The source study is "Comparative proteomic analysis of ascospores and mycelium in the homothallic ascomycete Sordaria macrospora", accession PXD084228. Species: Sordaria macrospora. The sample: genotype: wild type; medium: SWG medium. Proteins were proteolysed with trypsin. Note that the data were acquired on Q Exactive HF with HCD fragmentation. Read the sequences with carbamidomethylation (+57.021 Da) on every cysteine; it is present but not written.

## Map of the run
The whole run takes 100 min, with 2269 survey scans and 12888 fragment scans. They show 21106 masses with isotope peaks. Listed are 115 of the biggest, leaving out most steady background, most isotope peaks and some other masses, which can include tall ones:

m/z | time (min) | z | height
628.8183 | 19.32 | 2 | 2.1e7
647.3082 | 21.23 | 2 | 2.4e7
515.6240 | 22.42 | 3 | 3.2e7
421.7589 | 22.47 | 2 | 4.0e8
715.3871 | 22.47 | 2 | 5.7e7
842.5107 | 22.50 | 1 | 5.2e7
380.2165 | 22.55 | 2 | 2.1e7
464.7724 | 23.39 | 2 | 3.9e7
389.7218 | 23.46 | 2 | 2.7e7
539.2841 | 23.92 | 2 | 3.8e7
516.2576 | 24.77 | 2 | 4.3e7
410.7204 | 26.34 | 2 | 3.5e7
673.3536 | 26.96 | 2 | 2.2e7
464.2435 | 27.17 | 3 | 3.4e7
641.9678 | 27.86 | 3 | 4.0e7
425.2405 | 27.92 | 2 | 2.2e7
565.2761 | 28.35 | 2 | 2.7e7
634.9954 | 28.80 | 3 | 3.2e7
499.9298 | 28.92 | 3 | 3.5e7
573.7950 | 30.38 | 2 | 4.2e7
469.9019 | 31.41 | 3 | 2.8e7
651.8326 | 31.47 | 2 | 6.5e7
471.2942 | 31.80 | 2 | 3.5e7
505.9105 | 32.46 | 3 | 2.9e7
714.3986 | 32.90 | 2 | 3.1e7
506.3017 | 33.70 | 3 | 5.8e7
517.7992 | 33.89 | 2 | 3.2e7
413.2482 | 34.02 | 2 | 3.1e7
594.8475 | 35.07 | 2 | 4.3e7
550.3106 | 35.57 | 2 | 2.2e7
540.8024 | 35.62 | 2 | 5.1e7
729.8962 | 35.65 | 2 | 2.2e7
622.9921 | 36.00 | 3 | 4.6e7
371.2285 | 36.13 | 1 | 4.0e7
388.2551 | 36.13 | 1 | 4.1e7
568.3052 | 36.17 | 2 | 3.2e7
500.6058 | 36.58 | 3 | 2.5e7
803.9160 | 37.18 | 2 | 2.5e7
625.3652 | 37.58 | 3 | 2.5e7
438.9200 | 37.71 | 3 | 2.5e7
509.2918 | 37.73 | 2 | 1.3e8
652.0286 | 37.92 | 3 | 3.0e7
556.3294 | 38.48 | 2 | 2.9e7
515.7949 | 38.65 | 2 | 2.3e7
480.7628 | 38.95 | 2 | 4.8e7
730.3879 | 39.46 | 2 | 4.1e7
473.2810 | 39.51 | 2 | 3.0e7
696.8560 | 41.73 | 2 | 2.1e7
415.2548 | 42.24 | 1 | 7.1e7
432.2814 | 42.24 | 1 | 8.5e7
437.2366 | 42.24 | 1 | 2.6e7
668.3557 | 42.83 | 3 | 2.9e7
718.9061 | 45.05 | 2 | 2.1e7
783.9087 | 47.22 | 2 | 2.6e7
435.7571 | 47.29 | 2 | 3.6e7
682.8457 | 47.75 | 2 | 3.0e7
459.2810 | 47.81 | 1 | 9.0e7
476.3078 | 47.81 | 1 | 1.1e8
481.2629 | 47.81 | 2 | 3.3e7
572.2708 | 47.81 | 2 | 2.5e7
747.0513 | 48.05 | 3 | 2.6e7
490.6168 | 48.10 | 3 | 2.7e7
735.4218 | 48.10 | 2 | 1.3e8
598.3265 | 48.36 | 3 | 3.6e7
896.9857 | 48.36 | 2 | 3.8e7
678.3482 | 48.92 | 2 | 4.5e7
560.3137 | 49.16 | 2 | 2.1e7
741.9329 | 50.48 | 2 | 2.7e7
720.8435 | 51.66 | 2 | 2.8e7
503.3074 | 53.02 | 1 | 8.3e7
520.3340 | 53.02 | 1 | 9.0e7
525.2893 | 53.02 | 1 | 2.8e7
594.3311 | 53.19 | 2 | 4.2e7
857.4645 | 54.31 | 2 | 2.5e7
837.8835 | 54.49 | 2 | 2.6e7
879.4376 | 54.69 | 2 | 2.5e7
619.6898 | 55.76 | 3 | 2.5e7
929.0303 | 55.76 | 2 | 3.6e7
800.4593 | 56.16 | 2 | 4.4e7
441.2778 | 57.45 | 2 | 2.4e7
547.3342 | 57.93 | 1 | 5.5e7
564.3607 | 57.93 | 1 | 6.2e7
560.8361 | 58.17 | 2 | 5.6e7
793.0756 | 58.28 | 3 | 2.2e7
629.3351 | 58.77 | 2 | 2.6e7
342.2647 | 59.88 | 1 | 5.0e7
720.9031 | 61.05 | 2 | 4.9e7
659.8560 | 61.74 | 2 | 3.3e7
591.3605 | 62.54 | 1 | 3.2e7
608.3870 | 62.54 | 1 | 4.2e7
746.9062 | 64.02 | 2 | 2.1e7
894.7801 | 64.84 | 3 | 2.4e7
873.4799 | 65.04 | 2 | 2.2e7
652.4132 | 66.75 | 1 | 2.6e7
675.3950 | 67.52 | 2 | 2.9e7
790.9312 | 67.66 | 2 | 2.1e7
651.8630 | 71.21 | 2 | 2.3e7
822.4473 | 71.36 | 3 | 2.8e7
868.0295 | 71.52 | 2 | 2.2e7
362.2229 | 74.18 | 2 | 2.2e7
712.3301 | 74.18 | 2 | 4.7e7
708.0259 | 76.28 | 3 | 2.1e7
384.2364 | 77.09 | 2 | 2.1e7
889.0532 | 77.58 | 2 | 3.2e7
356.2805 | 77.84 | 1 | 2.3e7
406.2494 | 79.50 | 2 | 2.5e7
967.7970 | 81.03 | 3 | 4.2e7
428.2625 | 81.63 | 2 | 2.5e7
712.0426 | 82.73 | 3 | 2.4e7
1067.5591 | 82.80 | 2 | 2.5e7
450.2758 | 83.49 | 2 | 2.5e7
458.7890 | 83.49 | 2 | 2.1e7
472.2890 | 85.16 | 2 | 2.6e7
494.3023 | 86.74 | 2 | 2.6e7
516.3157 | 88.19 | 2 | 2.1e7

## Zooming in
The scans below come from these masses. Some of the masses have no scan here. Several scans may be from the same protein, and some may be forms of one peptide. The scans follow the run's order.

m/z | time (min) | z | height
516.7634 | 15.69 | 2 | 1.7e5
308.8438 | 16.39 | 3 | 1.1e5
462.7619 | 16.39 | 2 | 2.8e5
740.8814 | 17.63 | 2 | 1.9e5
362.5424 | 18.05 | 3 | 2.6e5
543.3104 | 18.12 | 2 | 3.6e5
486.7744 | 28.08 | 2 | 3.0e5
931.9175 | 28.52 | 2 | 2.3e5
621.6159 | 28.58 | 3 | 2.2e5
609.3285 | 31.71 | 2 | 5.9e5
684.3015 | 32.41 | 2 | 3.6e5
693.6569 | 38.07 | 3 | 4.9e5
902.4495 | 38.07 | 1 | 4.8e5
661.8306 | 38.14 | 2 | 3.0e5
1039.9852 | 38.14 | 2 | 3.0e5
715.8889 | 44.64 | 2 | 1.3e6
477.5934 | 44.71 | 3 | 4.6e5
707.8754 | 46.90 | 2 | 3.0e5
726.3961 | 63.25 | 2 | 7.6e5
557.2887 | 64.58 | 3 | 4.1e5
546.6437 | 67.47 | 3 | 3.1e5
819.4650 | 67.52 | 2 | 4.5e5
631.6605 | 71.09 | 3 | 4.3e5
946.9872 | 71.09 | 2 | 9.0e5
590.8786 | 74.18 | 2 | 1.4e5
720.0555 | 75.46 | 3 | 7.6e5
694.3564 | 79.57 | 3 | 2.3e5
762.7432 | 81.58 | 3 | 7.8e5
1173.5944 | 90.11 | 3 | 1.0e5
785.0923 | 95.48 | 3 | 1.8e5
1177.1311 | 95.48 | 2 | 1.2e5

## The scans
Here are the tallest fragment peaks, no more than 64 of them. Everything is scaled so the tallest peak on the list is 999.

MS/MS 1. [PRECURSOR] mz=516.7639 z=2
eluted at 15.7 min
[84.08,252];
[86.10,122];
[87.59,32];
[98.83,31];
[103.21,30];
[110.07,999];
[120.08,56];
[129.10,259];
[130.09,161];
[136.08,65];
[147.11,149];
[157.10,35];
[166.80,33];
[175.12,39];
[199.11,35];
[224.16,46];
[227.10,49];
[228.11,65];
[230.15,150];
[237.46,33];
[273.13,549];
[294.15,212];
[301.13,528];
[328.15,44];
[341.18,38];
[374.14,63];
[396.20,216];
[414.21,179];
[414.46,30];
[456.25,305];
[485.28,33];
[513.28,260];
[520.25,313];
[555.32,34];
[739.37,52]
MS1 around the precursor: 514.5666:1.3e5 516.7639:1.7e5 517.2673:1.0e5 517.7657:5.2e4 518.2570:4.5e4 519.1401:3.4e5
Sequence: HYIVPEM[+15.9949]K, 99%
Source protein: RanBD1 domain-containing protein (SMACR_01879, A0A8S8ZYP0)
Matched peaks: 147.11 [y1] | 294.15 [y2] | 520.25 [y4] | 301.13 [b2] | 414.21 [b3] | 513.28 [b4] | 739.37 [b6] | 129.10 [y1-H2O] | 130.09 [y1-NH3] | 230.15 [y2-CH4SO] | 456.25 [y4-CH4SO] | 555.32 [y5-CH4SO] | 396.20 [b3-H2O] | 273.13 [a2] | 199.11 [internal PE-CO] | 227.10 [internal PE] | 374.14 [internal PEM[+15.9949]] | 84.08 [immonium K-NH3] | 86.10 [immonium L/I] | 110.07 [immonium H] | 136.08 [immonium Y]

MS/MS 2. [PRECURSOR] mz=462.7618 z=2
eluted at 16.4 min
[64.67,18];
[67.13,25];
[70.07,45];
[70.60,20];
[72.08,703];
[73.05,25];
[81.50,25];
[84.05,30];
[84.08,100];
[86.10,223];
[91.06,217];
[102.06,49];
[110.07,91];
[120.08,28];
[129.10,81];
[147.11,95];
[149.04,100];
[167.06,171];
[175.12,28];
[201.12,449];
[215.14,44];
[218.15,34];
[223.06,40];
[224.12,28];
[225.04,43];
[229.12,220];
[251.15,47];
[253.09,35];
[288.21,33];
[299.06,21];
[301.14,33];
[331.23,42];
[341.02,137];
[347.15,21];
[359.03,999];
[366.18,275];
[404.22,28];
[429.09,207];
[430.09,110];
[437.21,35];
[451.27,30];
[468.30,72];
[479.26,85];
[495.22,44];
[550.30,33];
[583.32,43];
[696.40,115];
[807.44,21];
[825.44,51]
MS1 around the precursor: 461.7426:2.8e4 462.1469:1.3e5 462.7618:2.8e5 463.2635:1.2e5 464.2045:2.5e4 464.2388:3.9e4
Sequence: VEIDHIAK, 99%
Source protein: PCI domain-containing protein (SMACR_02340, A0A8S8ZYV4)
Matched peaks: 147.11 [y1] | 218.15 [y2] | 331.23 [y3] | 468.30 [y4] | 583.32 [y5] | 696.40 [y6] | 825.44 [y7] | 229.12 [b2] | 129.10 [y1-H2O] | 451.27 [y4-NH3] | 807.44 [y7-H2O] | 404.22 [y7-H2O^2] | 201.12 [a2] | 251.15 [internal HI] | 253.09 [internal DH] | 366.18 [internal IDH] | 437.21 [internal DHIA] | 479.26 [internal IDHI] | 495.22 [internal EIDH] | 72.08 [immonium V] | 84.05 [immonium E-H2O] | 84.08 [immonium K-NH3] | 86.10 [immonium L/I] | 102.06 [immonium E] | 110.07 [immonium H]

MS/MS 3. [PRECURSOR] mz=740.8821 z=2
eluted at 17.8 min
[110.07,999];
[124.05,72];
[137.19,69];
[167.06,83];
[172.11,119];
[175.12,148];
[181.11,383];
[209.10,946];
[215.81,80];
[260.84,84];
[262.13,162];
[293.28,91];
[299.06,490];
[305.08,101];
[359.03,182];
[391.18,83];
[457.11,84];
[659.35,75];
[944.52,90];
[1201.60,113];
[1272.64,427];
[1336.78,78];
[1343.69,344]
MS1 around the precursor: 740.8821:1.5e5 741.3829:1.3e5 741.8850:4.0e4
Sequence: HAAEQTALAAQVDR, 90%
Source protein: MEK2 (mek2, A0A8S8ZHY0)
Matched peaks: 175.12 [y1] | 659.35 [y6] | 944.52 [y9] | 1201.60 [y11] | 1272.64 [y12] | 1343.69 [y13] | 209.10 [b2] | 262.13 [b3-H2O] | 181.11 [a2] | 110.07 [immonium H]

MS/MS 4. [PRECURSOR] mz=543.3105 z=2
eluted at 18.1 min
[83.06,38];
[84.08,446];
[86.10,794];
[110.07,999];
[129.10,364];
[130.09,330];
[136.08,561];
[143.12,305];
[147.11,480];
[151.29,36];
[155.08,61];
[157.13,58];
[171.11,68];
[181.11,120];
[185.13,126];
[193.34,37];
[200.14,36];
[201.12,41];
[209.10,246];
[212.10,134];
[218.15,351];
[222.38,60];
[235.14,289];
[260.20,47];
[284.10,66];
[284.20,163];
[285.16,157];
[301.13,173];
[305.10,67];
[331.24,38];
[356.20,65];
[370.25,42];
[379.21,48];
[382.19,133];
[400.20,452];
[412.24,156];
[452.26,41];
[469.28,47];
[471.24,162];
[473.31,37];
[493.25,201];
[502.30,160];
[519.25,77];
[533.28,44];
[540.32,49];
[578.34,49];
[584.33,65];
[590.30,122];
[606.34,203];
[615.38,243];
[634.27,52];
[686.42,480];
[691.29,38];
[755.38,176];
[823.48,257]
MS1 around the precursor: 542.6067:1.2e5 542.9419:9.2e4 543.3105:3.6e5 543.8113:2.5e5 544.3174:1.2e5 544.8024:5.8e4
Sequence: VYHALGNIAK, 99%
Source protein: PCI domain-containing protein (SMACR_02340, A0A8S8ZYV4)
Matched peaks: 147.11 [y1] | 218.15 [y2] | 331.24 [y3] | 502.30 [y5] | 615.38 [y6] | 686.42 [y7] | 823.48 [y8] | 412.24 [y8^2] | 400.20 [b3] | 471.24 [b4] | 584.33 [b5] | 755.38 [b7] | 129.10 [y1-H2O] | 130.09 [y1-NH3] | 200.14 [y2-H2O] | 201.12 [y2-NH3] | 382.19 [b3-H2O] | 235.14 [a2] | 143.12 [internal LG-CO] | 157.13 [internal AL-CO] | 171.11 [internal LG] | 181.11 [internal HA-CO] | 185.13 [internal AL] | 209.10 [internal HA] | 285.16 [internal LGN] | 301.13 [internal YH] | 356.20 [internal ALGN] | 379.21 [internal HALG] | 84.08 [immonium K-NH3] | 86.10 [immonium L/I] | 110.07 [immonium H] | 136.08 [immonium Y]

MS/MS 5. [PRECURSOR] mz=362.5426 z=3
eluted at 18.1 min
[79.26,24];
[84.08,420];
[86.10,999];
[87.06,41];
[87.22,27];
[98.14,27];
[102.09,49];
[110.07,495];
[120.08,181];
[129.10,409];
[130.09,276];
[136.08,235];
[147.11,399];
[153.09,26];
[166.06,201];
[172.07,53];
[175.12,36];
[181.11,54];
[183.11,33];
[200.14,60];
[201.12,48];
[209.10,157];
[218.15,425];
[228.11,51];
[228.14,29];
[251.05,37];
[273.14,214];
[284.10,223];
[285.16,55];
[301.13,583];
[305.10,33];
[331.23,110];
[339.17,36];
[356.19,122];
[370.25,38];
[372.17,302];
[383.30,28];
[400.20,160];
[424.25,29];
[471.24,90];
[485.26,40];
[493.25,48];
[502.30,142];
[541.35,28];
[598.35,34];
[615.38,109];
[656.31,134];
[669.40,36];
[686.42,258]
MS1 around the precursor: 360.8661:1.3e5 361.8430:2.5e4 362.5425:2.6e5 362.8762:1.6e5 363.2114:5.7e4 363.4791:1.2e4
The same neutral mass as scan 4, in a different charge state and at about the same time. Recurring here: that scan's b3, b4, y1, y2, y3, y5, y6 and y7.
Sequence: VYHALGNIAK, 99%
Source protein: PCI domain-containing protein (SMACR_02340, A0A8S8ZYV4)
Matched peaks: 147.11 [y1] | 218.15 [y2] | 331.23 [y3] | 502.30 [y5] | 615.38 [y6] | 686.42 [y7] | 400.20 [b3] | 471.24 [b4] | 129.10 [y1-H2O] | 130.09 [y1-NH3] | 200.14 [y2-H2O] | 201.12 [y2-NH3] | 598.35 [y6-NH3] | 669.40 [y7-NH3] | 485.26 [y9-NH3^2] | 172.07 [internal GN] | 181.11 [internal HA-CO] | 209.10 [internal HA] | 228.14 [internal NI] | 273.14 [internal YH-CO] | 285.16 [internal LGN] | 301.13 [internal YH] | 356.19 [internal ALGN] | 372.17 [internal YHA] | 84.08 [immonium K-NH3] | 86.10 [immonium L/I] | 87.06 [immonium N] | 110.07 [immonium H] | 136.08 [immonium Y]

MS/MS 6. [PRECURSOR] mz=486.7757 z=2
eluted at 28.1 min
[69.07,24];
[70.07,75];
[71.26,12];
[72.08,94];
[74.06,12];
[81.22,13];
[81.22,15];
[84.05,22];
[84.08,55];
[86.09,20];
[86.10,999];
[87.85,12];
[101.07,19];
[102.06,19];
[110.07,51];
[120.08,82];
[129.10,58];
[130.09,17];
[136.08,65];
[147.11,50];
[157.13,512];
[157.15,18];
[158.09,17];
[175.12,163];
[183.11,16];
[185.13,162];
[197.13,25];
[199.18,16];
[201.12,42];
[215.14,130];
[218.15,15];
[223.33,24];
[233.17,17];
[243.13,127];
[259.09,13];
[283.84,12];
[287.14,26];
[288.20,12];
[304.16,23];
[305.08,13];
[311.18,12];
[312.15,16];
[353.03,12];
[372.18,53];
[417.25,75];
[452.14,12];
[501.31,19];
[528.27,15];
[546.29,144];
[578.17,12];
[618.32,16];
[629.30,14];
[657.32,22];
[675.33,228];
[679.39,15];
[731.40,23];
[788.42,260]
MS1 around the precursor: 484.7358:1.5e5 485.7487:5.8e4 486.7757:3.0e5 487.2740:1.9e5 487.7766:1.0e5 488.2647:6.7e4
Sequence: AIIEEIER, 99%
Source protein: 4-aminobutyrate aminotransferase (SMACR_01953, A0A8S8ZN27)
Matched peaks: 175.12 [y1] | 304.16 [y2] | 417.25 [y3] | 546.29 [y4] | 675.33 [y5] | 788.42 [y6] | 185.13 [b2] | 158.09 [y1-NH3] | 287.14 [y2-NH3] | 528.27 [y4-H2O] | 657.32 [y5-H2O] | 157.13 [a2] | 215.14 [internal IE-CO] | 243.13 [internal IE] | 259.09 [internal EE] | 372.18 [internal IEE] | 84.05 [immonium E-H2O] | 86.10 [immonium L/I] | 102.06 [immonium E]

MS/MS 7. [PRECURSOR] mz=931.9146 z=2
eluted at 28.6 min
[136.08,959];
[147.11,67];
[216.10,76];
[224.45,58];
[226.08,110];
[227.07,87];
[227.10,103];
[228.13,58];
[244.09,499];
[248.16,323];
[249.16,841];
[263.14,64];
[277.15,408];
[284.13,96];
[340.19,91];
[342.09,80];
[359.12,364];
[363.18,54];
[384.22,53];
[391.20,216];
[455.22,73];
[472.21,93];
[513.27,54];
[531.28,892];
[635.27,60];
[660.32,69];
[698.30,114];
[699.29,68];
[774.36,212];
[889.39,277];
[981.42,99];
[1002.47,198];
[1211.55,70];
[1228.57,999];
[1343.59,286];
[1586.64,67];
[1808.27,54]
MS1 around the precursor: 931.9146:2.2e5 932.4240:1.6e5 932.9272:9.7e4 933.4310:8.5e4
Sequence: YLNEDPELDNEPADTK, 90%
Source protein: peptidylprolyl isomerase (SMACR_06278, A0A8S9A301)
Matched peaks: 147.11 [y1] | 248.16 [y2] | 363.18 [y3] | 531.28 [y5] | 660.32 [y6] | 774.36 [y7] | 889.39 [y8] | 1002.47 [y9] | 1228.57 [y11] | 1343.59 [y12] | 277.15 [b2] | 391.20 [b3] | 635.27 [b5] | 513.27 [y5-H2O] | 1211.55 [y11-NH3] | 249.16 [a2] | 216.10 [internal NE-CO] | 226.08 [internal NE-H2O] | 227.10 [internal PE] | 228.13 [internal LN] | 244.09 [internal NE] | 284.13 [internal PAD] | 340.19 [internal PEL] | 359.12 [internal NED] | 472.21 [internal LNED] | 698.30 [internal PELDNE] | 136.08 [immonium Y]

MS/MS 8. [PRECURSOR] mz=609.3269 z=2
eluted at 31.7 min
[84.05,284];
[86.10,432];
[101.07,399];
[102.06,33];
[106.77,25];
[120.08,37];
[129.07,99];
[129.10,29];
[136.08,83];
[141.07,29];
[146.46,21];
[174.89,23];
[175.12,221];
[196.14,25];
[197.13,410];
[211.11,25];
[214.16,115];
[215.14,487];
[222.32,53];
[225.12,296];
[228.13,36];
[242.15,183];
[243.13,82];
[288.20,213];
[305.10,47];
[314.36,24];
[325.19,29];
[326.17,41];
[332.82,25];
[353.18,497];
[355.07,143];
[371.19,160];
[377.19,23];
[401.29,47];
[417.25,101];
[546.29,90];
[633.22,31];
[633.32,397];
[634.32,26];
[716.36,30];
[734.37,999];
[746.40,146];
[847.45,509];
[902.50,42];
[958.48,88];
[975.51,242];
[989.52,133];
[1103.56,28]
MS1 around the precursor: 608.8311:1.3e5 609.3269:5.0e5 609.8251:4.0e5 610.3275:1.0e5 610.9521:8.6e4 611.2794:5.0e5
Sequence: ELQITSEELR, 99%
Source protein: G domain-containing protein (SMACR_06945, A0A8S8ZGE2)
Matched peaks: 175.12 [y1] | 288.20 [y2] | 417.25 [y3] | 546.29 [y4] | 633.32 [y5] | 734.37 [y6] | 847.45 [y7] | 975.51 [y8] | 243.13 [b2] | 371.19 [b3] | 716.36 [y6-H2O] | 958.48 [y8-NH3] | 225.12 [b2-H2O] | 353.18 [b3-H2O] | 102.06 [a1] | 215.14 [a2] | 214.16 [internal LQ-CO] | 242.15 [internal LQ] | 84.05 [immonium E-H2O] | 86.10 [immonium L/I] | 101.07 [immonium Q]

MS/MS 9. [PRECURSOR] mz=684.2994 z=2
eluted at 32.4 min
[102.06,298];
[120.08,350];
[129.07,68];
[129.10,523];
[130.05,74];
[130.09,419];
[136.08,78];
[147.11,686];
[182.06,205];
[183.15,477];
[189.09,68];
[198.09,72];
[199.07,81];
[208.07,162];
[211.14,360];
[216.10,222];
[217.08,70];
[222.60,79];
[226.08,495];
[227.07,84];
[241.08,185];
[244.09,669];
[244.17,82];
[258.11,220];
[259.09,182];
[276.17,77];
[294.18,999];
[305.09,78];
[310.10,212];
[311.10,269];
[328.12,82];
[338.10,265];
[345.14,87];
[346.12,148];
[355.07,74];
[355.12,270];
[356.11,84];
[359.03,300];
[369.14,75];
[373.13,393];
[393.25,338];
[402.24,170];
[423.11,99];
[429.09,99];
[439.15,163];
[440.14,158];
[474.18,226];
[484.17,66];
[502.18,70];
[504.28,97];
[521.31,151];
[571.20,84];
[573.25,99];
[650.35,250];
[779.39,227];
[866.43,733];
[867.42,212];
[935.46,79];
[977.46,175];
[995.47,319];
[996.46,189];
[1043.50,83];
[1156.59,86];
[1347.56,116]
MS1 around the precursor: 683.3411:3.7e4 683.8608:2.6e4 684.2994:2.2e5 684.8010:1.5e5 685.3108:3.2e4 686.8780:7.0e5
Sequence: [+27.9949]-TNEESEEQVFK, 90%
Source protein: RanBD1 domain-containing protein (SMACR_01879, A0A8S8ZYP0)
Matched peaks: 147.11 [y1] | 294.18 [y2] | 393.25 [y3] | 521.31 [y4] | 650.35 [y5] | 779.39 [y6] | 866.43 [y7] | 995.47 [y8] | 130.05 [b1] | 244.09 [b2] | 373.13 [b3] | 502.18 [b4] | 129.10 [y1-H2O] | 130.09 [y1-NH3] | 276.17 [y2-H2O] | 504.28 [y4-NH3] | 977.46 [y8-H2O] | 226.08 [b2-H2O] | 227.07 [b2-NH3] | 355.12 [b3-H2O] | 356.11 [b3-NH3] | 484.17 [b4-H2O] | 571.20 [b5-H2O] | 102.06 [a1] | 216.10 [a2] | 345.14 [a3] | 474.18 [a4] | 189.09 [internal ES-CO] | 199.07 [internal ES-H2O] | 217.08 [internal ES] | 241.08 [internal EE-H2O] | 258.11 [internal EQ] | 259.09 [internal EE] | 328.12 [internal EES-H2O] | 346.12 [internal EES] | 120.08 [immonium F]

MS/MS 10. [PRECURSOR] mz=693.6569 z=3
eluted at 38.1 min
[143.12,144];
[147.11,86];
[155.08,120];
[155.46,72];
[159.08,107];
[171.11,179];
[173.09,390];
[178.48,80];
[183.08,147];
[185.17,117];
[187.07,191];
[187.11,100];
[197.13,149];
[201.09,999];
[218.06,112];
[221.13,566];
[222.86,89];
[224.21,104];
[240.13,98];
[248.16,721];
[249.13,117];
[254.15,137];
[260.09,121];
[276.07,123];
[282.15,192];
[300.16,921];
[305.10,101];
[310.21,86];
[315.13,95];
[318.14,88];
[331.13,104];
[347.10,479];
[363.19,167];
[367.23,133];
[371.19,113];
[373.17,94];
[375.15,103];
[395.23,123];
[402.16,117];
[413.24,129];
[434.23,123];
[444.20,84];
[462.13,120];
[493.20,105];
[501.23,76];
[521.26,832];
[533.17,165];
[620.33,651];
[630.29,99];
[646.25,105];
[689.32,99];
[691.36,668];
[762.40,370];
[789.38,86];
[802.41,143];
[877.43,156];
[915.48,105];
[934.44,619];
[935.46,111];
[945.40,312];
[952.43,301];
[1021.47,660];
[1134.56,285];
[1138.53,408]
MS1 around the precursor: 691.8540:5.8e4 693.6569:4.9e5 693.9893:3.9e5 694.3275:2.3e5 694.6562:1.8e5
Sequence: EAVIADCGELSGDAAVSADTK, 99%
Source protein: peptidylprolyl isomerase (SMACR_06278, A0A8S9A301)
Matched peaks: 147.11 [y1] | 248.16 [y2] | 363.19 [y3] | 434.23 [y4] | 521.26 [y5] | 620.33 [y6] | 691.36 [y7] | 762.40 [y8] | 877.43 [y9] | 934.44 [y10] | 1021.47 [y11] | 1134.56 [y12] | 201.09 [b2] | 300.16 [b3] | 413.24 [b4] | 945.40 [b9] | 183.08 [b2-H2O] | 282.15 [b3-H2O] | 395.23 [b4-H2O] | 173.09 [a2] | 143.12 [internal AV-CO] | 159.08 [internal SA] | 171.11 [internal AV] | 187.07 [internal AD] | 187.11 [internal VS] | 218.06 [internal CG] | 260.09 [internal SGD] | 276.07 [internal DC] | 315.13 [internal GDAA] | 331.13 [internal SGDA] | 347.10 [internal ADC] | 373.17 [internal LSGD] | 375.15 [internal SADT] | 462.13 [internal DCGE]

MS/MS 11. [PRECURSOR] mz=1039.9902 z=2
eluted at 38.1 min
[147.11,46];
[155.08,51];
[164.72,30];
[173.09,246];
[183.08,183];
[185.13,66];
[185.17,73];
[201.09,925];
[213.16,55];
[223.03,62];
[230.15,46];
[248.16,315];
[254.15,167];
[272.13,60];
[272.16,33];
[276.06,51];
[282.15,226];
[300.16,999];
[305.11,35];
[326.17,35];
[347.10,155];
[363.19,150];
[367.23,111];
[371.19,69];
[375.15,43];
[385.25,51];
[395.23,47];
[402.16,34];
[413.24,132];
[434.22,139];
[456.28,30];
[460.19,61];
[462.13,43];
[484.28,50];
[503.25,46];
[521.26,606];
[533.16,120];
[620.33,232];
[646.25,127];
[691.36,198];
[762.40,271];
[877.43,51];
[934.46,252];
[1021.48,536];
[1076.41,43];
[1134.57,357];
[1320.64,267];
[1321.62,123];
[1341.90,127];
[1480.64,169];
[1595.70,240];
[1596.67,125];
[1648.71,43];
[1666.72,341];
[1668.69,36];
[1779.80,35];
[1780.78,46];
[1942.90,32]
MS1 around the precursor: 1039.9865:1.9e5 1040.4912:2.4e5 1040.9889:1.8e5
Same neutral mass as scan 10, at another charge and at about the same time. The peaks in common include scan 10's y5, y6, y7, y8, y9, y10, y11 and y12.
Sequence: EAVIADCGELSGDAAVSADTK, 99%
Source protein: peptidylprolyl isomerase (SMACR_06278, A0A8S9A301)
Matched peaks: 147.11 [y1] | 248.16 [y2] | 363.19 [y3] | 434.22 [y4] | 521.26 [y5] | 620.33 [y6] | 691.36 [y7] | 762.40 [y8] | 877.43 [y9] | 934.46 [y10] | 1021.48 [y11] | 1134.57 [y12] | 1320.64 [y14] | 1480.64 [y15] | 1595.70 [y16] | 1666.72 [y17] | 1779.80 [y18] | 201.09 [b2] | 300.16 [b3] | 413.24 [b4] | 484.28 [b5] | 230.15 [y2-H2O] | 503.25 [y5-H2O] | 1648.71 [y17-H2O] | 183.08 [b2-H2O] | 282.15 [b3-H2O] | 395.23 [b4-H2O] | 173.09 [a2] | 272.16 [a3] | 385.25 [a4] | 456.28 [a5] | 185.13 [internal IA] | 185.17 [internal VI-CO] | 213.16 [internal VI] | 276.06 [internal DC] | 347.10 [internal ADC] | 375.15 [internal SADT] | 460.19 [internal IADC] | 462.13 [internal DCGE]

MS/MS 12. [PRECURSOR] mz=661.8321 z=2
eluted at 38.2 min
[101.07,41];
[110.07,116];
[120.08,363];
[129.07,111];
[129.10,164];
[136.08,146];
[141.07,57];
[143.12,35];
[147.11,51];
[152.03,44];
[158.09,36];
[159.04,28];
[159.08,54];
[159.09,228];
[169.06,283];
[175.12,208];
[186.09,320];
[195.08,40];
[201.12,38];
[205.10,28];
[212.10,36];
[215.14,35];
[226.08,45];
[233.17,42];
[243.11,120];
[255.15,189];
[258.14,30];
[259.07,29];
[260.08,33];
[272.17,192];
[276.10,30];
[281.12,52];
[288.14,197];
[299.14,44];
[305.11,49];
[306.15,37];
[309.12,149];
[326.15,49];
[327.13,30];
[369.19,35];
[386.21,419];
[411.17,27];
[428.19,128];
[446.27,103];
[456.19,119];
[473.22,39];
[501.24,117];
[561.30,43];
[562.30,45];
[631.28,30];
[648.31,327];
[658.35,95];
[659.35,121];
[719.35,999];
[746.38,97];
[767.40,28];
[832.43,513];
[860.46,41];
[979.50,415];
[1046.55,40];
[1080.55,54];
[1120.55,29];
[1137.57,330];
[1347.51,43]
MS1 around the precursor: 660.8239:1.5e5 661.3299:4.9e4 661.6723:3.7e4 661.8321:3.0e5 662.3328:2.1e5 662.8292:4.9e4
Sequence: GQGTFIAFDNPR, 99%
Source protein: 4-aminobutyrate aminotransferase (SMACR_01953, A0A8S8ZN27)
Matched peaks: 175.12 [y1] | 272.17 [y2] | 386.21 [y3] | 501.24 [y4] | 648.31 [y5] | 719.35 [y6] | 832.43 [y7] | 979.50 [y8] | 1080.55 [y9] | 1137.57 [y10] | 186.09 [b2] | 243.11 [b3] | 255.15 [y2-NH3] | 369.19 [y3-NH3] | 631.28 [y5-NH3] | 1120.55 [y10-NH3] | 169.06 [b2-NH3] | 226.08 [b3-NH3] | 326.15 [b4-H2O] | 327.13 [b4-NH3] | 473.22 [b5-H2O] | 158.09 [a2] | 141.07 [internal GT-H2O] | 159.08 [internal GT] | 212.10 [internal NP] | 288.14 [internal GTF-H2O] | 306.15 [internal GTF] | 101.07 [immonium Q] | 120.08 [immonium F]

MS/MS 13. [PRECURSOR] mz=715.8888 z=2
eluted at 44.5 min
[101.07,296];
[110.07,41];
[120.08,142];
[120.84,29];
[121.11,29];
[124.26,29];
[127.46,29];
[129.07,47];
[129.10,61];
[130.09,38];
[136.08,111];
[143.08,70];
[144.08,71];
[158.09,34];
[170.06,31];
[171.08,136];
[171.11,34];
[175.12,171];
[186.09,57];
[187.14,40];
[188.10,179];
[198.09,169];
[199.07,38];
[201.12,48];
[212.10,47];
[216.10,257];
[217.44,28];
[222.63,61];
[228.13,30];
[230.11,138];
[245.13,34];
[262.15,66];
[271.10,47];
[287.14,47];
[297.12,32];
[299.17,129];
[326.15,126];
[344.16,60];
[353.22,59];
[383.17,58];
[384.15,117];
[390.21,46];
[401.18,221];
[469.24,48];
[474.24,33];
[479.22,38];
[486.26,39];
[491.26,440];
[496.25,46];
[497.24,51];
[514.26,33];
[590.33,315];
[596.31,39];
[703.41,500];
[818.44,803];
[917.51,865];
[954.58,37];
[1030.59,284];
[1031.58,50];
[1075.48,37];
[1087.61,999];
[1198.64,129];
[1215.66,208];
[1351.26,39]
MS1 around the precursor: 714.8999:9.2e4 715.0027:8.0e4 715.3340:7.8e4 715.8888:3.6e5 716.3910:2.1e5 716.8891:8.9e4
Sequence: NTQGLVDLVTQSR, 99%
Source protein: PCI domain-containing protein (SMACR_02340, A0A8S8ZYV4)
Matched peaks: 175.12 [y1] | 262.15 [y2] | 390.21 [y3] | 491.26 [y4] | 590.33 [y5] | 703.41 [y6] | 818.44 [y7] | 917.51 [y8] | 1030.59 [y9] | 1087.61 [y10] | 1215.66 [y11] | 216.10 [b2] | 344.16 [b3] | 401.18 [b4] | 514.26 [b5] | 158.09 [y1-NH3] | 245.13 [y2-NH3] | 474.24 [y4-NH3] | 1198.64 [y11-NH3] | 198.09 [b2-H2O] | 199.07 [b2-NH3] | 326.15 [b3-H2O] | 383.17 [b4-H2O] | 384.15 [b4-NH3] | 496.25 [b5-H2O] | 497.24 [b5-NH3] | 596.31 [b6-NH3] | 188.10 [a2] | 486.26 [a5] | 171.11 [internal GL] | 186.09 [internal QG] | 201.12 [internal VT] | 212.10 [internal TQ-H2O] | 230.11 [internal TQ] | 287.14 [internal TQG] | 299.17 [internal QGL] | 101.07 [immonium Q]

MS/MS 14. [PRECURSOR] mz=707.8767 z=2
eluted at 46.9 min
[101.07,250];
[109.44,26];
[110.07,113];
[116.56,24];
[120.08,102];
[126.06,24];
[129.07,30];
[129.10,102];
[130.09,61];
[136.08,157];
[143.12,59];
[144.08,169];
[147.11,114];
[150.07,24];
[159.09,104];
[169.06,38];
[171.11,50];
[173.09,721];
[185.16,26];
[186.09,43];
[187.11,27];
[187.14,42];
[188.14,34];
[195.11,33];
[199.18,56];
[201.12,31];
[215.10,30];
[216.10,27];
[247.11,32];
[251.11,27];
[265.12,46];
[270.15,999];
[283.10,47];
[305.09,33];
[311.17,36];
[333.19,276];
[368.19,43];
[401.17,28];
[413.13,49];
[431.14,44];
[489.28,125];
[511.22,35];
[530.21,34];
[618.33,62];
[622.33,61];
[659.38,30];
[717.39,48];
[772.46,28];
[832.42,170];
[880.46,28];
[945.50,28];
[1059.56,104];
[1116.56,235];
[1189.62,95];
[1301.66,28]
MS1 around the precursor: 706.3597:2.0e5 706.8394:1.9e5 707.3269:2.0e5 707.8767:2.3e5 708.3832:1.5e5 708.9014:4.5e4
Sequence: LGQGGGLDVEGVWK, 90%
Source protein: AB hydrolase-1 domain-containing protein (SMACR_03595, A0A8S8ZZ64)
Matched peaks: 147.11 [y1] | 333.19 [y2] | 489.28 [y4] | 618.33 [y5] | 717.39 [y6] | 832.42 [y7] | 945.50 [y8] | 1059.56 [y10] | 1116.56 [y11] | 1301.66 [y13] | 171.11 [b2] | 129.10 [y1-H2O] | 130.09 [y1-NH3] | 143.12 [a2] | 401.17 [internal DVEG] | 101.07 [immonium Q] | 159.09 [immonium W]

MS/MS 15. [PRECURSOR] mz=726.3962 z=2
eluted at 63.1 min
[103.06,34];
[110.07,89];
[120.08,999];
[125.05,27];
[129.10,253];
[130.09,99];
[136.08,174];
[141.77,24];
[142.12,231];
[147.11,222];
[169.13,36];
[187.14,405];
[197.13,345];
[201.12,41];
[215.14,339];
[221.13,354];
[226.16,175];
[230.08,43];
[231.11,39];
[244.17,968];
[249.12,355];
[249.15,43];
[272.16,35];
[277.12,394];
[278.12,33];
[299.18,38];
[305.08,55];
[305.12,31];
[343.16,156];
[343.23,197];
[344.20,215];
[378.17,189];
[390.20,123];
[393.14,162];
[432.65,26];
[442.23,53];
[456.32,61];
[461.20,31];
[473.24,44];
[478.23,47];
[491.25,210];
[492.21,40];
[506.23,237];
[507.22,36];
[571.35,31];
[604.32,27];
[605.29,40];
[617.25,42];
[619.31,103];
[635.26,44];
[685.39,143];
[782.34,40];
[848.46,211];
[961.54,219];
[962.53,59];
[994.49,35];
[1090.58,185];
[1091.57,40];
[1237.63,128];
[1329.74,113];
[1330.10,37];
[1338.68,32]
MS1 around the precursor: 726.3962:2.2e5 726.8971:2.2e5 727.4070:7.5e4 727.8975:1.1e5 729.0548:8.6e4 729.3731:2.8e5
Sequence: ITFELYNDIVPK, 99%
Source protein: peptidylprolyl isomerase (SMACR_06278, A0A8S9A301)
Matched peaks: 147.11 [y1] | 244.17 [y2] | 343.23 [y3] | 456.32 [y4] | 571.35 [y5] | 685.39 [y6] | 848.46 [y7] | 961.54 [y8] | 1090.58 [y9] | 1237.63 [y10] | 1338.68 [y11] | 215.14 [b2] | 491.25 [b4] | 604.32 [b5] | 129.10 [y1-H2O] | 130.09 [y1-NH3] | 226.16 [y2-H2O] | 197.13 [b2-H2O] | 344.20 [b3-H2O] | 473.24 [b4-H2O] | 187.14 [a2] | 221.13 [internal TF-CO] | 230.08 [internal ND] | 231.11 [internal TF-H2O] | 249.12 [internal TF] | 277.12 [internal FE] | 278.12 [internal YN] | 343.16 [internal NDI] | 378.17 [internal TFE] | 390.20 [internal FEL] | 393.14 [internal YND] | 442.23 [internal NDIV] | 506.23 [internal LYND] | 120.08 [immonium F] | 136.08 [immonium Y]

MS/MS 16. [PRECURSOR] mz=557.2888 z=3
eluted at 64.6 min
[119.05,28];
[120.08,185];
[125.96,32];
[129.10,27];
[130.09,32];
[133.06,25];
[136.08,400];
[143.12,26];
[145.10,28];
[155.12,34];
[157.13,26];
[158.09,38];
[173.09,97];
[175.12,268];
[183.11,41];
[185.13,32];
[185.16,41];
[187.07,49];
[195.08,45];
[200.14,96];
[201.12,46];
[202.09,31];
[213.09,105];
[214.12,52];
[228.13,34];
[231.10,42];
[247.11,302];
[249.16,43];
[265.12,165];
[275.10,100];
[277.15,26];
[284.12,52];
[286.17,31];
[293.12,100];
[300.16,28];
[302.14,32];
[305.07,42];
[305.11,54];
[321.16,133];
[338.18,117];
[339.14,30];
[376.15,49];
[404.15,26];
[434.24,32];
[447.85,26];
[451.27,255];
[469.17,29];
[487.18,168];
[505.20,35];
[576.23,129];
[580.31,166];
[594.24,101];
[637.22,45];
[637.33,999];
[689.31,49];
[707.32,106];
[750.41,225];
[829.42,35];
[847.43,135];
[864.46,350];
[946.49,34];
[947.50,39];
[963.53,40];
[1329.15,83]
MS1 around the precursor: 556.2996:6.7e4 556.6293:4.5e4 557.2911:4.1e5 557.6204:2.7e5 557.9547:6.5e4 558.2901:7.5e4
Sequence: EYETALVNLGELYR, 99%
Source protein: PCI domain-containing protein (SMACR_02340, A0A8S8ZYV4)
Matched peaks: 175.12 [y1] | 338.18 [y2] | 451.27 [y3] | 580.31 [y4] | 637.33 [y5] | 750.41 [y6] | 864.46 [y7] | 963.53 [y8] | 293.12 [b2] | 594.24 [b5] | 707.32 [b6] | 158.09 [y1-NH3] | 321.16 [y2-NH3] | 434.24 [y3-NH3] | 847.43 [y7-NH3] | 946.49 [y8-NH3] | 275.10 [b2-H2O] | 404.15 [b3-H2O] | 505.20 [b4-H2O] | 576.23 [b5-H2O] | 689.31 [b6-H2O] | 265.12 [a2] | 145.10 [internal TA-CO] | 157.13 [internal AL-CO] | 173.09 [internal TA] | 185.13 [internal AL] | 187.07 [internal GE] | 200.14 [internal NL-CO] | 213.09 [internal ET-H2O] | 214.12 [internal VN] | 228.13 [internal NL] | 231.10 [internal ET] | 249.16 [internal LY-CO] | 277.15 [internal LY] | 284.12 [internal ETA-H2O] | 286.17 [internal TAL] | 300.16 [internal LGE] | 302.14 [internal ETA] | 136.08 [immonium Y]

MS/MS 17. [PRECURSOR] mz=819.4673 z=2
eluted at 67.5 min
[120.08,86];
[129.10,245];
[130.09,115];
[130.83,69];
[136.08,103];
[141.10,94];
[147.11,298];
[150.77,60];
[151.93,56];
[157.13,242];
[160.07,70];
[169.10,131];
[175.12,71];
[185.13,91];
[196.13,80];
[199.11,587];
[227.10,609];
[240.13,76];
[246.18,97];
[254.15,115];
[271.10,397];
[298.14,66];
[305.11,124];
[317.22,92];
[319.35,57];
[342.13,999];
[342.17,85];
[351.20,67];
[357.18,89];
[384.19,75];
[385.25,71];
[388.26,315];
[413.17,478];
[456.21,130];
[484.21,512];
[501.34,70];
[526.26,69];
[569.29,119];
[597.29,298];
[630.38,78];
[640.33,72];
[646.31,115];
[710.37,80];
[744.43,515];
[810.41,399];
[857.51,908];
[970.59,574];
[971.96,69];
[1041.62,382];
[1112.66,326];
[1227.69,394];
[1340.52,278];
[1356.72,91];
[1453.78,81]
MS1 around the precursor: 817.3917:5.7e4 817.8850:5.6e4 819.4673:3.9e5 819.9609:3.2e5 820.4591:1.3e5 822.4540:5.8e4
Sequence: IAPEDAAILNELAAVK, 90%
Source protein: peptidylprolyl isomerase (SMACR_06278, A0A8S9A301)
Matched peaks: 147.11 [y1] | 246.18 [y2] | 317.22 [y3] | 388.26 [y4] | 501.34 [y5] | 630.38 [y6] | 744.43 [y7] | 857.51 [y8] | 970.59 [y9] | 1041.62 [y10] | 1112.66 [y11] | 1227.69 [y12] | 1356.72 [y13] | 1453.78 [y14] | 185.13 [b2] | 597.29 [b6] | 129.10 [y1-H2O] | 130.09 [y1-NH3] | 157.13 [a2] | 569.29 [a6] | 141.10 [internal AP-CO] | 169.10 [internal AP] | 199.11 [internal PE-CO] | 227.10 [internal PE] | 298.14 [internal APE] | 342.13 [internal PED] | 357.18 [internal LNE] | 413.17 [internal APED] | 484.21 [internal PEDAA]

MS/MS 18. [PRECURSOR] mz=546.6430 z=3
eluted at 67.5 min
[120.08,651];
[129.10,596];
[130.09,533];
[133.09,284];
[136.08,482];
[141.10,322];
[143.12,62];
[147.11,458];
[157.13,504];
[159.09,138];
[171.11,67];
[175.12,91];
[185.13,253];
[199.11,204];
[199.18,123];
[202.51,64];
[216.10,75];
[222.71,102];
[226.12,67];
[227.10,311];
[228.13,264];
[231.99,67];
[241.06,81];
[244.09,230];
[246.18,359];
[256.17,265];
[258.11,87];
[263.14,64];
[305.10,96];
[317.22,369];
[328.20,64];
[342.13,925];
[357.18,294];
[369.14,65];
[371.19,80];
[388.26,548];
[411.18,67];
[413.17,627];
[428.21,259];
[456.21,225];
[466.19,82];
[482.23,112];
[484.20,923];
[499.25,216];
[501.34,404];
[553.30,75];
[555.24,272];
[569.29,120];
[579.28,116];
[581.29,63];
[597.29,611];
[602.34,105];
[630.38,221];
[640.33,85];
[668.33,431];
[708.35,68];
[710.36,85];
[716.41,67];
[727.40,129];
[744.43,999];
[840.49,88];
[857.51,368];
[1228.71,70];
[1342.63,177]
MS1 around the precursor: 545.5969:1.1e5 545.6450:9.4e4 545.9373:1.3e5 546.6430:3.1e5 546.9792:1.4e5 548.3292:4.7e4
Same neutral mass as scan 17, in a different charge state and at about the same time. The peaks in common include that scan's y1, y2, y3, y4, y5, y6, y7 and y8.
Sequence: IAPEDAAILNELAAVK, 99%
Source protein: peptidylprolyl isomerase (SMACR_06278, A0A8S9A301)
Matched peaks: 147.11 [y1] | 246.18 [y2] | 317.22 [y3] | 388.26 [y4] | 501.34 [y5] | 630.38 [y6] | 744.43 [y7] | 857.51 [y8] | 727.40 [y14^2] | 185.13 [b2] | 597.29 [b6] | 668.33 [b7] | 129.10 [y1-H2O] | 130.09 [y1-NH3] | 840.49 [y8-NH3] | 579.28 [b6-H2O] | 157.13 [a2] | 569.29 [a6] | 640.33 [a7] | 256.17 [internal AAI] | 258.11 [internal DAA] | 342.13 [internal PED] | 357.18 [internal LNE] | 371.19 [internal DAAI] | 413.17 [internal APED] | 428.21 [internal NELA] | 484.20 [internal PEDAA]

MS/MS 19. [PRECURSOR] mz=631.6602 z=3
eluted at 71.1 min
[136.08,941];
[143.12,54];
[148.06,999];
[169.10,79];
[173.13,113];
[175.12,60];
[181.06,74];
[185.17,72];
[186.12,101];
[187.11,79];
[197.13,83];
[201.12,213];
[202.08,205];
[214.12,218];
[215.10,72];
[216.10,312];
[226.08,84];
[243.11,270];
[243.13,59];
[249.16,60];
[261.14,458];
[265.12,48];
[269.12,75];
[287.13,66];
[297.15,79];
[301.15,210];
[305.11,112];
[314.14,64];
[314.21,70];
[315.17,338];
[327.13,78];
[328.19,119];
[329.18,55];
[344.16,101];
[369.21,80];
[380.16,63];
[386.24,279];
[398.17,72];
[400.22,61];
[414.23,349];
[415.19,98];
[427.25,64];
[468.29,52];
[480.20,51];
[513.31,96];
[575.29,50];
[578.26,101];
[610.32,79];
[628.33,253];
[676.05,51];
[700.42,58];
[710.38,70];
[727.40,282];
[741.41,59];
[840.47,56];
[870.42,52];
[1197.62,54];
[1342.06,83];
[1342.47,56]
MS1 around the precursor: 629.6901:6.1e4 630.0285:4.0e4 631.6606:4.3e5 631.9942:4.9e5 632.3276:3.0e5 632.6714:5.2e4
Sequence: LSNVVDVLYTNQASQLE, 99%
Source protein: PCI domain-containing protein (SMACR_02340, A0A8S8ZYV4)
Matched peaks: 148.06 [y1] | 261.14 [y2] | 201.12 [b2] | 315.17 [b3] | 414.23 [b4] | 513.31 [b5] | 628.33 [b6] | 727.40 [b7] | 243.13 [y2-H2O] | 297.15 [b3-H2O] | 610.32 [b6-H2O] | 710.38 [b7-NH3] | 173.13 [a2] | 386.24 [a4] | 186.12 [internal NV-CO] | 187.11 [internal VD-CO] | 202.08 [internal SN] | 214.12 [internal NV] | 215.10 [internal VD] | 216.10 [internal TN] | 243.11 [internal NQ] | 265.12 [internal YT] | 269.12 [internal QAS-H2O] | 287.13 [internal QAS] | 301.15 [internal SNV] | 328.19 [internal DVL] | 329.18 [internal SQL] | 344.16 [internal TNQ] | 400.22 [internal SNVV] | 415.19 [internal TNQA] | 427.25 [internal VDVL] | 136.08 [immonium Y]

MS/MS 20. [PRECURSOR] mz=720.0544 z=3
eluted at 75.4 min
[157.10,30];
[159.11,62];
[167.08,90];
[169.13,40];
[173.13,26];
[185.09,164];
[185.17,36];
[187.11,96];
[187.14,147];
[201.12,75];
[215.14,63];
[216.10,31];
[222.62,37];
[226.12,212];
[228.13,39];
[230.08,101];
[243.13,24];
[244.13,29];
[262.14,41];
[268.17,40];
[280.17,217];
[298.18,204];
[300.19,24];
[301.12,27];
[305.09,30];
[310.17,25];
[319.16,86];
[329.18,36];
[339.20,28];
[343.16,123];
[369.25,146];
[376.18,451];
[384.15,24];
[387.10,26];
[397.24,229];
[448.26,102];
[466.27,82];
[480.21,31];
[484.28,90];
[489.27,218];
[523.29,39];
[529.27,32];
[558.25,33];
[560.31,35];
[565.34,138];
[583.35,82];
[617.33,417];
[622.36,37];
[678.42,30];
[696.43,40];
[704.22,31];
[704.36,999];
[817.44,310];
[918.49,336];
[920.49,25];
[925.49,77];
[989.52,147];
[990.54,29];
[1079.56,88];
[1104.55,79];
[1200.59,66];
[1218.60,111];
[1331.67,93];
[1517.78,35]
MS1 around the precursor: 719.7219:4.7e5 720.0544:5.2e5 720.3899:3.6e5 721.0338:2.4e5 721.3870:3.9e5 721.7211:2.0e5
Sequence: no confident match

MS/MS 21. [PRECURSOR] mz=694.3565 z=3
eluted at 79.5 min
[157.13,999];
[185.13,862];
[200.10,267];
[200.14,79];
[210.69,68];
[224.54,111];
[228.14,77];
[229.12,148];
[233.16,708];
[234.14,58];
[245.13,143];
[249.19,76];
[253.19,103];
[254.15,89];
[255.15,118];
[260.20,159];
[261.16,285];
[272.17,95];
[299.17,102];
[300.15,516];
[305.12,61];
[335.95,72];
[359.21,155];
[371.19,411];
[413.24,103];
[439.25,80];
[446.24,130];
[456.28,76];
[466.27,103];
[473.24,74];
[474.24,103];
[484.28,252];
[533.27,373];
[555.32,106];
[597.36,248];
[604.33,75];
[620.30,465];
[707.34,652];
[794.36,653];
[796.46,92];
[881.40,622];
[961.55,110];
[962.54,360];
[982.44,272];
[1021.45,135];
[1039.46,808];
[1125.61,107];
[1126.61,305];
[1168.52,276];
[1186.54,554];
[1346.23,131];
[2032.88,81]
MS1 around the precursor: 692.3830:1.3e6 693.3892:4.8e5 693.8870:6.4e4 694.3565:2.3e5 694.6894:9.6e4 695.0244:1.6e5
Sequence: ALLDALAQVFGTSSSSSSSPR, 99%
Source protein: AB hydrolase-1 domain-containing protein (SMACR_03595, A0A8S8ZZ64)
Matched peaks: 272.17 [y2] | 359.21 [y3] | 446.24 [y4] | 533.27 [y5] | 620.30 [y6] | 707.34 [y7] | 794.36 [y8] | 881.40 [y9] | 982.44 [y10] | 1039.46 [y11] | 1186.54 [y12] | 185.13 [b2] | 413.24 [b4] | 484.28 [b5] | 597.36 [b6] | 796.46 [b8] | 255.15 [y2-NH3] | 1021.45 [y11-H2O] | 1168.52 [y12-H2O] | 466.27 [b5-H2O] | 157.13 [a2] | 456.28 [a5] | 200.10 [internal AQ] | 200.14 [internal QV-CO] | 228.14 [internal QV] | 229.12 [internal LD] | 299.17 [internal AQV] | 300.15 [internal LDA] | 371.19 [internal DALA]

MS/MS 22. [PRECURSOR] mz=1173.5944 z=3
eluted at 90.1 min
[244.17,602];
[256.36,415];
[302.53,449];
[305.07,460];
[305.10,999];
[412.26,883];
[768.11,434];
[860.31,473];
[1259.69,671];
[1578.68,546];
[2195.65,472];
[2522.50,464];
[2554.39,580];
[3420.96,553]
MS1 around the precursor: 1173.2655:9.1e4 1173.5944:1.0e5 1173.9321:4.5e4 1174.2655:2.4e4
Sequence: FPFASDQLGDDAENAPAGILDLLQQIVHEPAPK picked at isotope +2, 30%; or FPFASDQLGDDAEN[+0.9840]APAGILDLLQQIVHEPAPK picked at isotope +1, 20%; or FPFASDQ[+0.9840]LGDDAENAPAGILDLLQQIVHEPAPK picked at isotope +1, 5%
A deamidated peptide is hard to tell from a heavier isotope of the unmodified one.
Source protein: MEK2 (mek2, A0A8S8ZHY0), if the peptide is right
Matched peaks under the best match: 244.17 [y2] | 412.26 [y4] | 1259.69 [y11] | 1578.68 [b15]

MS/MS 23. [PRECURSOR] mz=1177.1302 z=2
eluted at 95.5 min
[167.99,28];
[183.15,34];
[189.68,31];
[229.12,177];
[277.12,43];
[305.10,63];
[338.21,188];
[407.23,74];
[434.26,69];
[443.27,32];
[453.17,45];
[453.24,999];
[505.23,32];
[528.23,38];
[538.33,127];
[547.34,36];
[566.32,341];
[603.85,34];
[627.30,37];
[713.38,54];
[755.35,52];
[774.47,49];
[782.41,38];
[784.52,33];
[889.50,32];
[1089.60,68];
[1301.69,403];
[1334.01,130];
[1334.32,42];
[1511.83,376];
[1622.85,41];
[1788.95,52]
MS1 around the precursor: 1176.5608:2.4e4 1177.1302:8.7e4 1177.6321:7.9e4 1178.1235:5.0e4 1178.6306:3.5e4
Sequence: [-17.0265]-QLLDLFEPIPDSLDVQISVTK, 99%
Source protein: PCI domain-containing protein (SMACR_02340, A0A8S8ZYV4)
Matched peaks: 434.26 [y4] | 547.34 [y5] | 774.47 [y7] | 889.50 [y8] | 1089.60 [y10] | 1301.69 [y12] | 1511.83 [y14] | 338.21 [b3] | 453.24 [b4] | 566.32 [b5] | 713.38 [b6] | 1622.85 [y15-H2O] | 229.12 [internal LD] | 277.12 [internal FE] | 505.23 [internal DLFE] | 528.23 [internal PDSLD] | 627.30 [internal PDSLDV]

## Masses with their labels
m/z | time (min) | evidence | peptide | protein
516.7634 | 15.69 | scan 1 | HYIVPEM[+15.9949]K | RanBD1 domain-containing protein (A0A8S8ZYP0)
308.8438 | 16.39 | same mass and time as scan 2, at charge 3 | VEIDHIAK | PCI domain-containing protein (A0A8S8ZYV4)
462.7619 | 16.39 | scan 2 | VEIDHIAK | PCI domain-containing protein (A0A8S8ZYV4)
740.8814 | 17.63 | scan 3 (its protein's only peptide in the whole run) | HAAEQTALAAQVDR | mek2 (rests on one peptide)
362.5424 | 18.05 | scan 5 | VYHALGNIAK | PCI domain-containing protein (A0A8S8ZYV4)
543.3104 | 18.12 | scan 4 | VYHALGNIAK | PCI domain-containing protein (A0A8S8ZYV4)
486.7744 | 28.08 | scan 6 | AIIEEIER | 4-aminobutyrate aminotransferase (A0A8S8ZN27)
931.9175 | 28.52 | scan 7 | YLNEDPELDNEPADTK | peptidylprolyl isomerase (A0A8S9A301)
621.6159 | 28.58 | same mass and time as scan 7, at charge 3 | YLNEDPELDNEPADTK | peptidylprolyl isomerase (A0A8S9A301)
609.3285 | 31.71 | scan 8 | ELQITSEELR | G domain-containing protein (A0A8S8ZGE2)
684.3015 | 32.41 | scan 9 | [+27.9949]-TNEESEEQVFK | RanBD1 domain-containing protein (A0A8S8ZYP0)
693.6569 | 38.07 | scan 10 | EAVIADCGELSGDAAVSADTK | peptidylprolyl isomerase (A0A8S9A301)
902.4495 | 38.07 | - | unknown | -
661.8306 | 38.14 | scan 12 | GQGTFIAFDNPR | 4-aminobutyrate aminotransferase (A0A8S8ZN27)
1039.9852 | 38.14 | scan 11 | EAVIADCGELSGDAAVSADTK | peptidylprolyl isomerase (A0A8S9A301)
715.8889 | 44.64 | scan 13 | NTQGLVDLVTQSR | PCI domain-containing protein (A0A8S8ZYV4)
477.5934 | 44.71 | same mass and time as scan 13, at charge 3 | NTQGLVDLVTQSR | PCI domain-containing protein (A0A8S8ZYV4)
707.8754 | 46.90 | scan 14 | LGQGGGLDVEGVWK | AB hydrolase-1 domain-containing protein (A0A8S8ZZ64)
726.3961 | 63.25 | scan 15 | ITFELYNDIVPK | peptidylprolyl isomerase (A0A8S9A301)
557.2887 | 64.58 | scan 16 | EYETALVNLGELYR | PCI domain-containing protein (A0A8S8ZYV4)
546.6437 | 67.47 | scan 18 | IAPEDAAILNELAAVK | peptidylprolyl isomerase (A0A8S9A301)
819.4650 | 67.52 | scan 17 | IAPEDAAILNELAAVK | peptidylprolyl isomerase (A0A8S9A301)
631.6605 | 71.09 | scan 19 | LSNVVDVLYTNQASQLE | PCI domain-containing protein (A0A8S8ZYV4)
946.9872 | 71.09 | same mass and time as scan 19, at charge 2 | LSNVVDVLYTNQASQLE | PCI domain-containing protein (A0A8S8ZYV4)
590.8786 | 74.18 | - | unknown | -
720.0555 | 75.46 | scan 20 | unknown | -
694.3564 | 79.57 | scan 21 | ALLDALAQVFGTSSSSSSSPR | AB hydrolase-1 domain-containing protein (A0A8S8ZZ64)
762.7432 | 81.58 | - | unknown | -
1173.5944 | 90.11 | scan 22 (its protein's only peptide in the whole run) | FPFASDQLGDDAENAPAGILDLLQQIVHEPAPK picked at isotope +2 (only a guess) | mek2, if the peptide is right (rests on one peptide)
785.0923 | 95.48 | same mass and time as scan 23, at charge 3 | [-17.0265]-QLLDLFEPIPDSLDVQISVTK | PCI domain-containing protein (A0A8S8ZYV4)
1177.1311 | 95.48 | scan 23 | [-17.0265]-QLLDLFEPIPDSLDVQISVTK | PCI domain-containing protein (A0A8S8ZYV4)

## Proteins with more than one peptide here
- Scans 1 and 9: 2 peptides of RanBD1 domain-containing protein (SMACR_01879, A0A8S8ZYP0). These scans cover residues 104-114 and 164-171 of its 250 residues.
- Scans 2, 4, 5, 13, 16, 19 and 23: 6 peptides of PCI domain-containing protein (SMACR_02340, A0A8S8ZYV4). These scans cover residues 46-59, 63-75, 92-112, 177-186, 346-353 and 408-424 of its 424 residues.
- Scans 6 and 12: 2 peptides of 4-aminobutyrate aminotransferase (SMACR_01953, A0A8S8ZN27). These scans cover residues 411-418 and 454-465 of its 516 residues.
- Scans 7, 10, 11, 15, 17 and 18: 4 peptides of peptidylprolyl isomerase (SMACR_06278, A0A8S9A301). These scans cover residues 28-39, 170-190, 251-266 and 341-356 of its 375 residues.
- Scans 14 and 21: 2 peptides of AB hydrolase-1 domain-containing protein (SMACR_03595, A0A8S8ZZ64). These scans cover residues 96-116 and 292-305 of its 362 residues.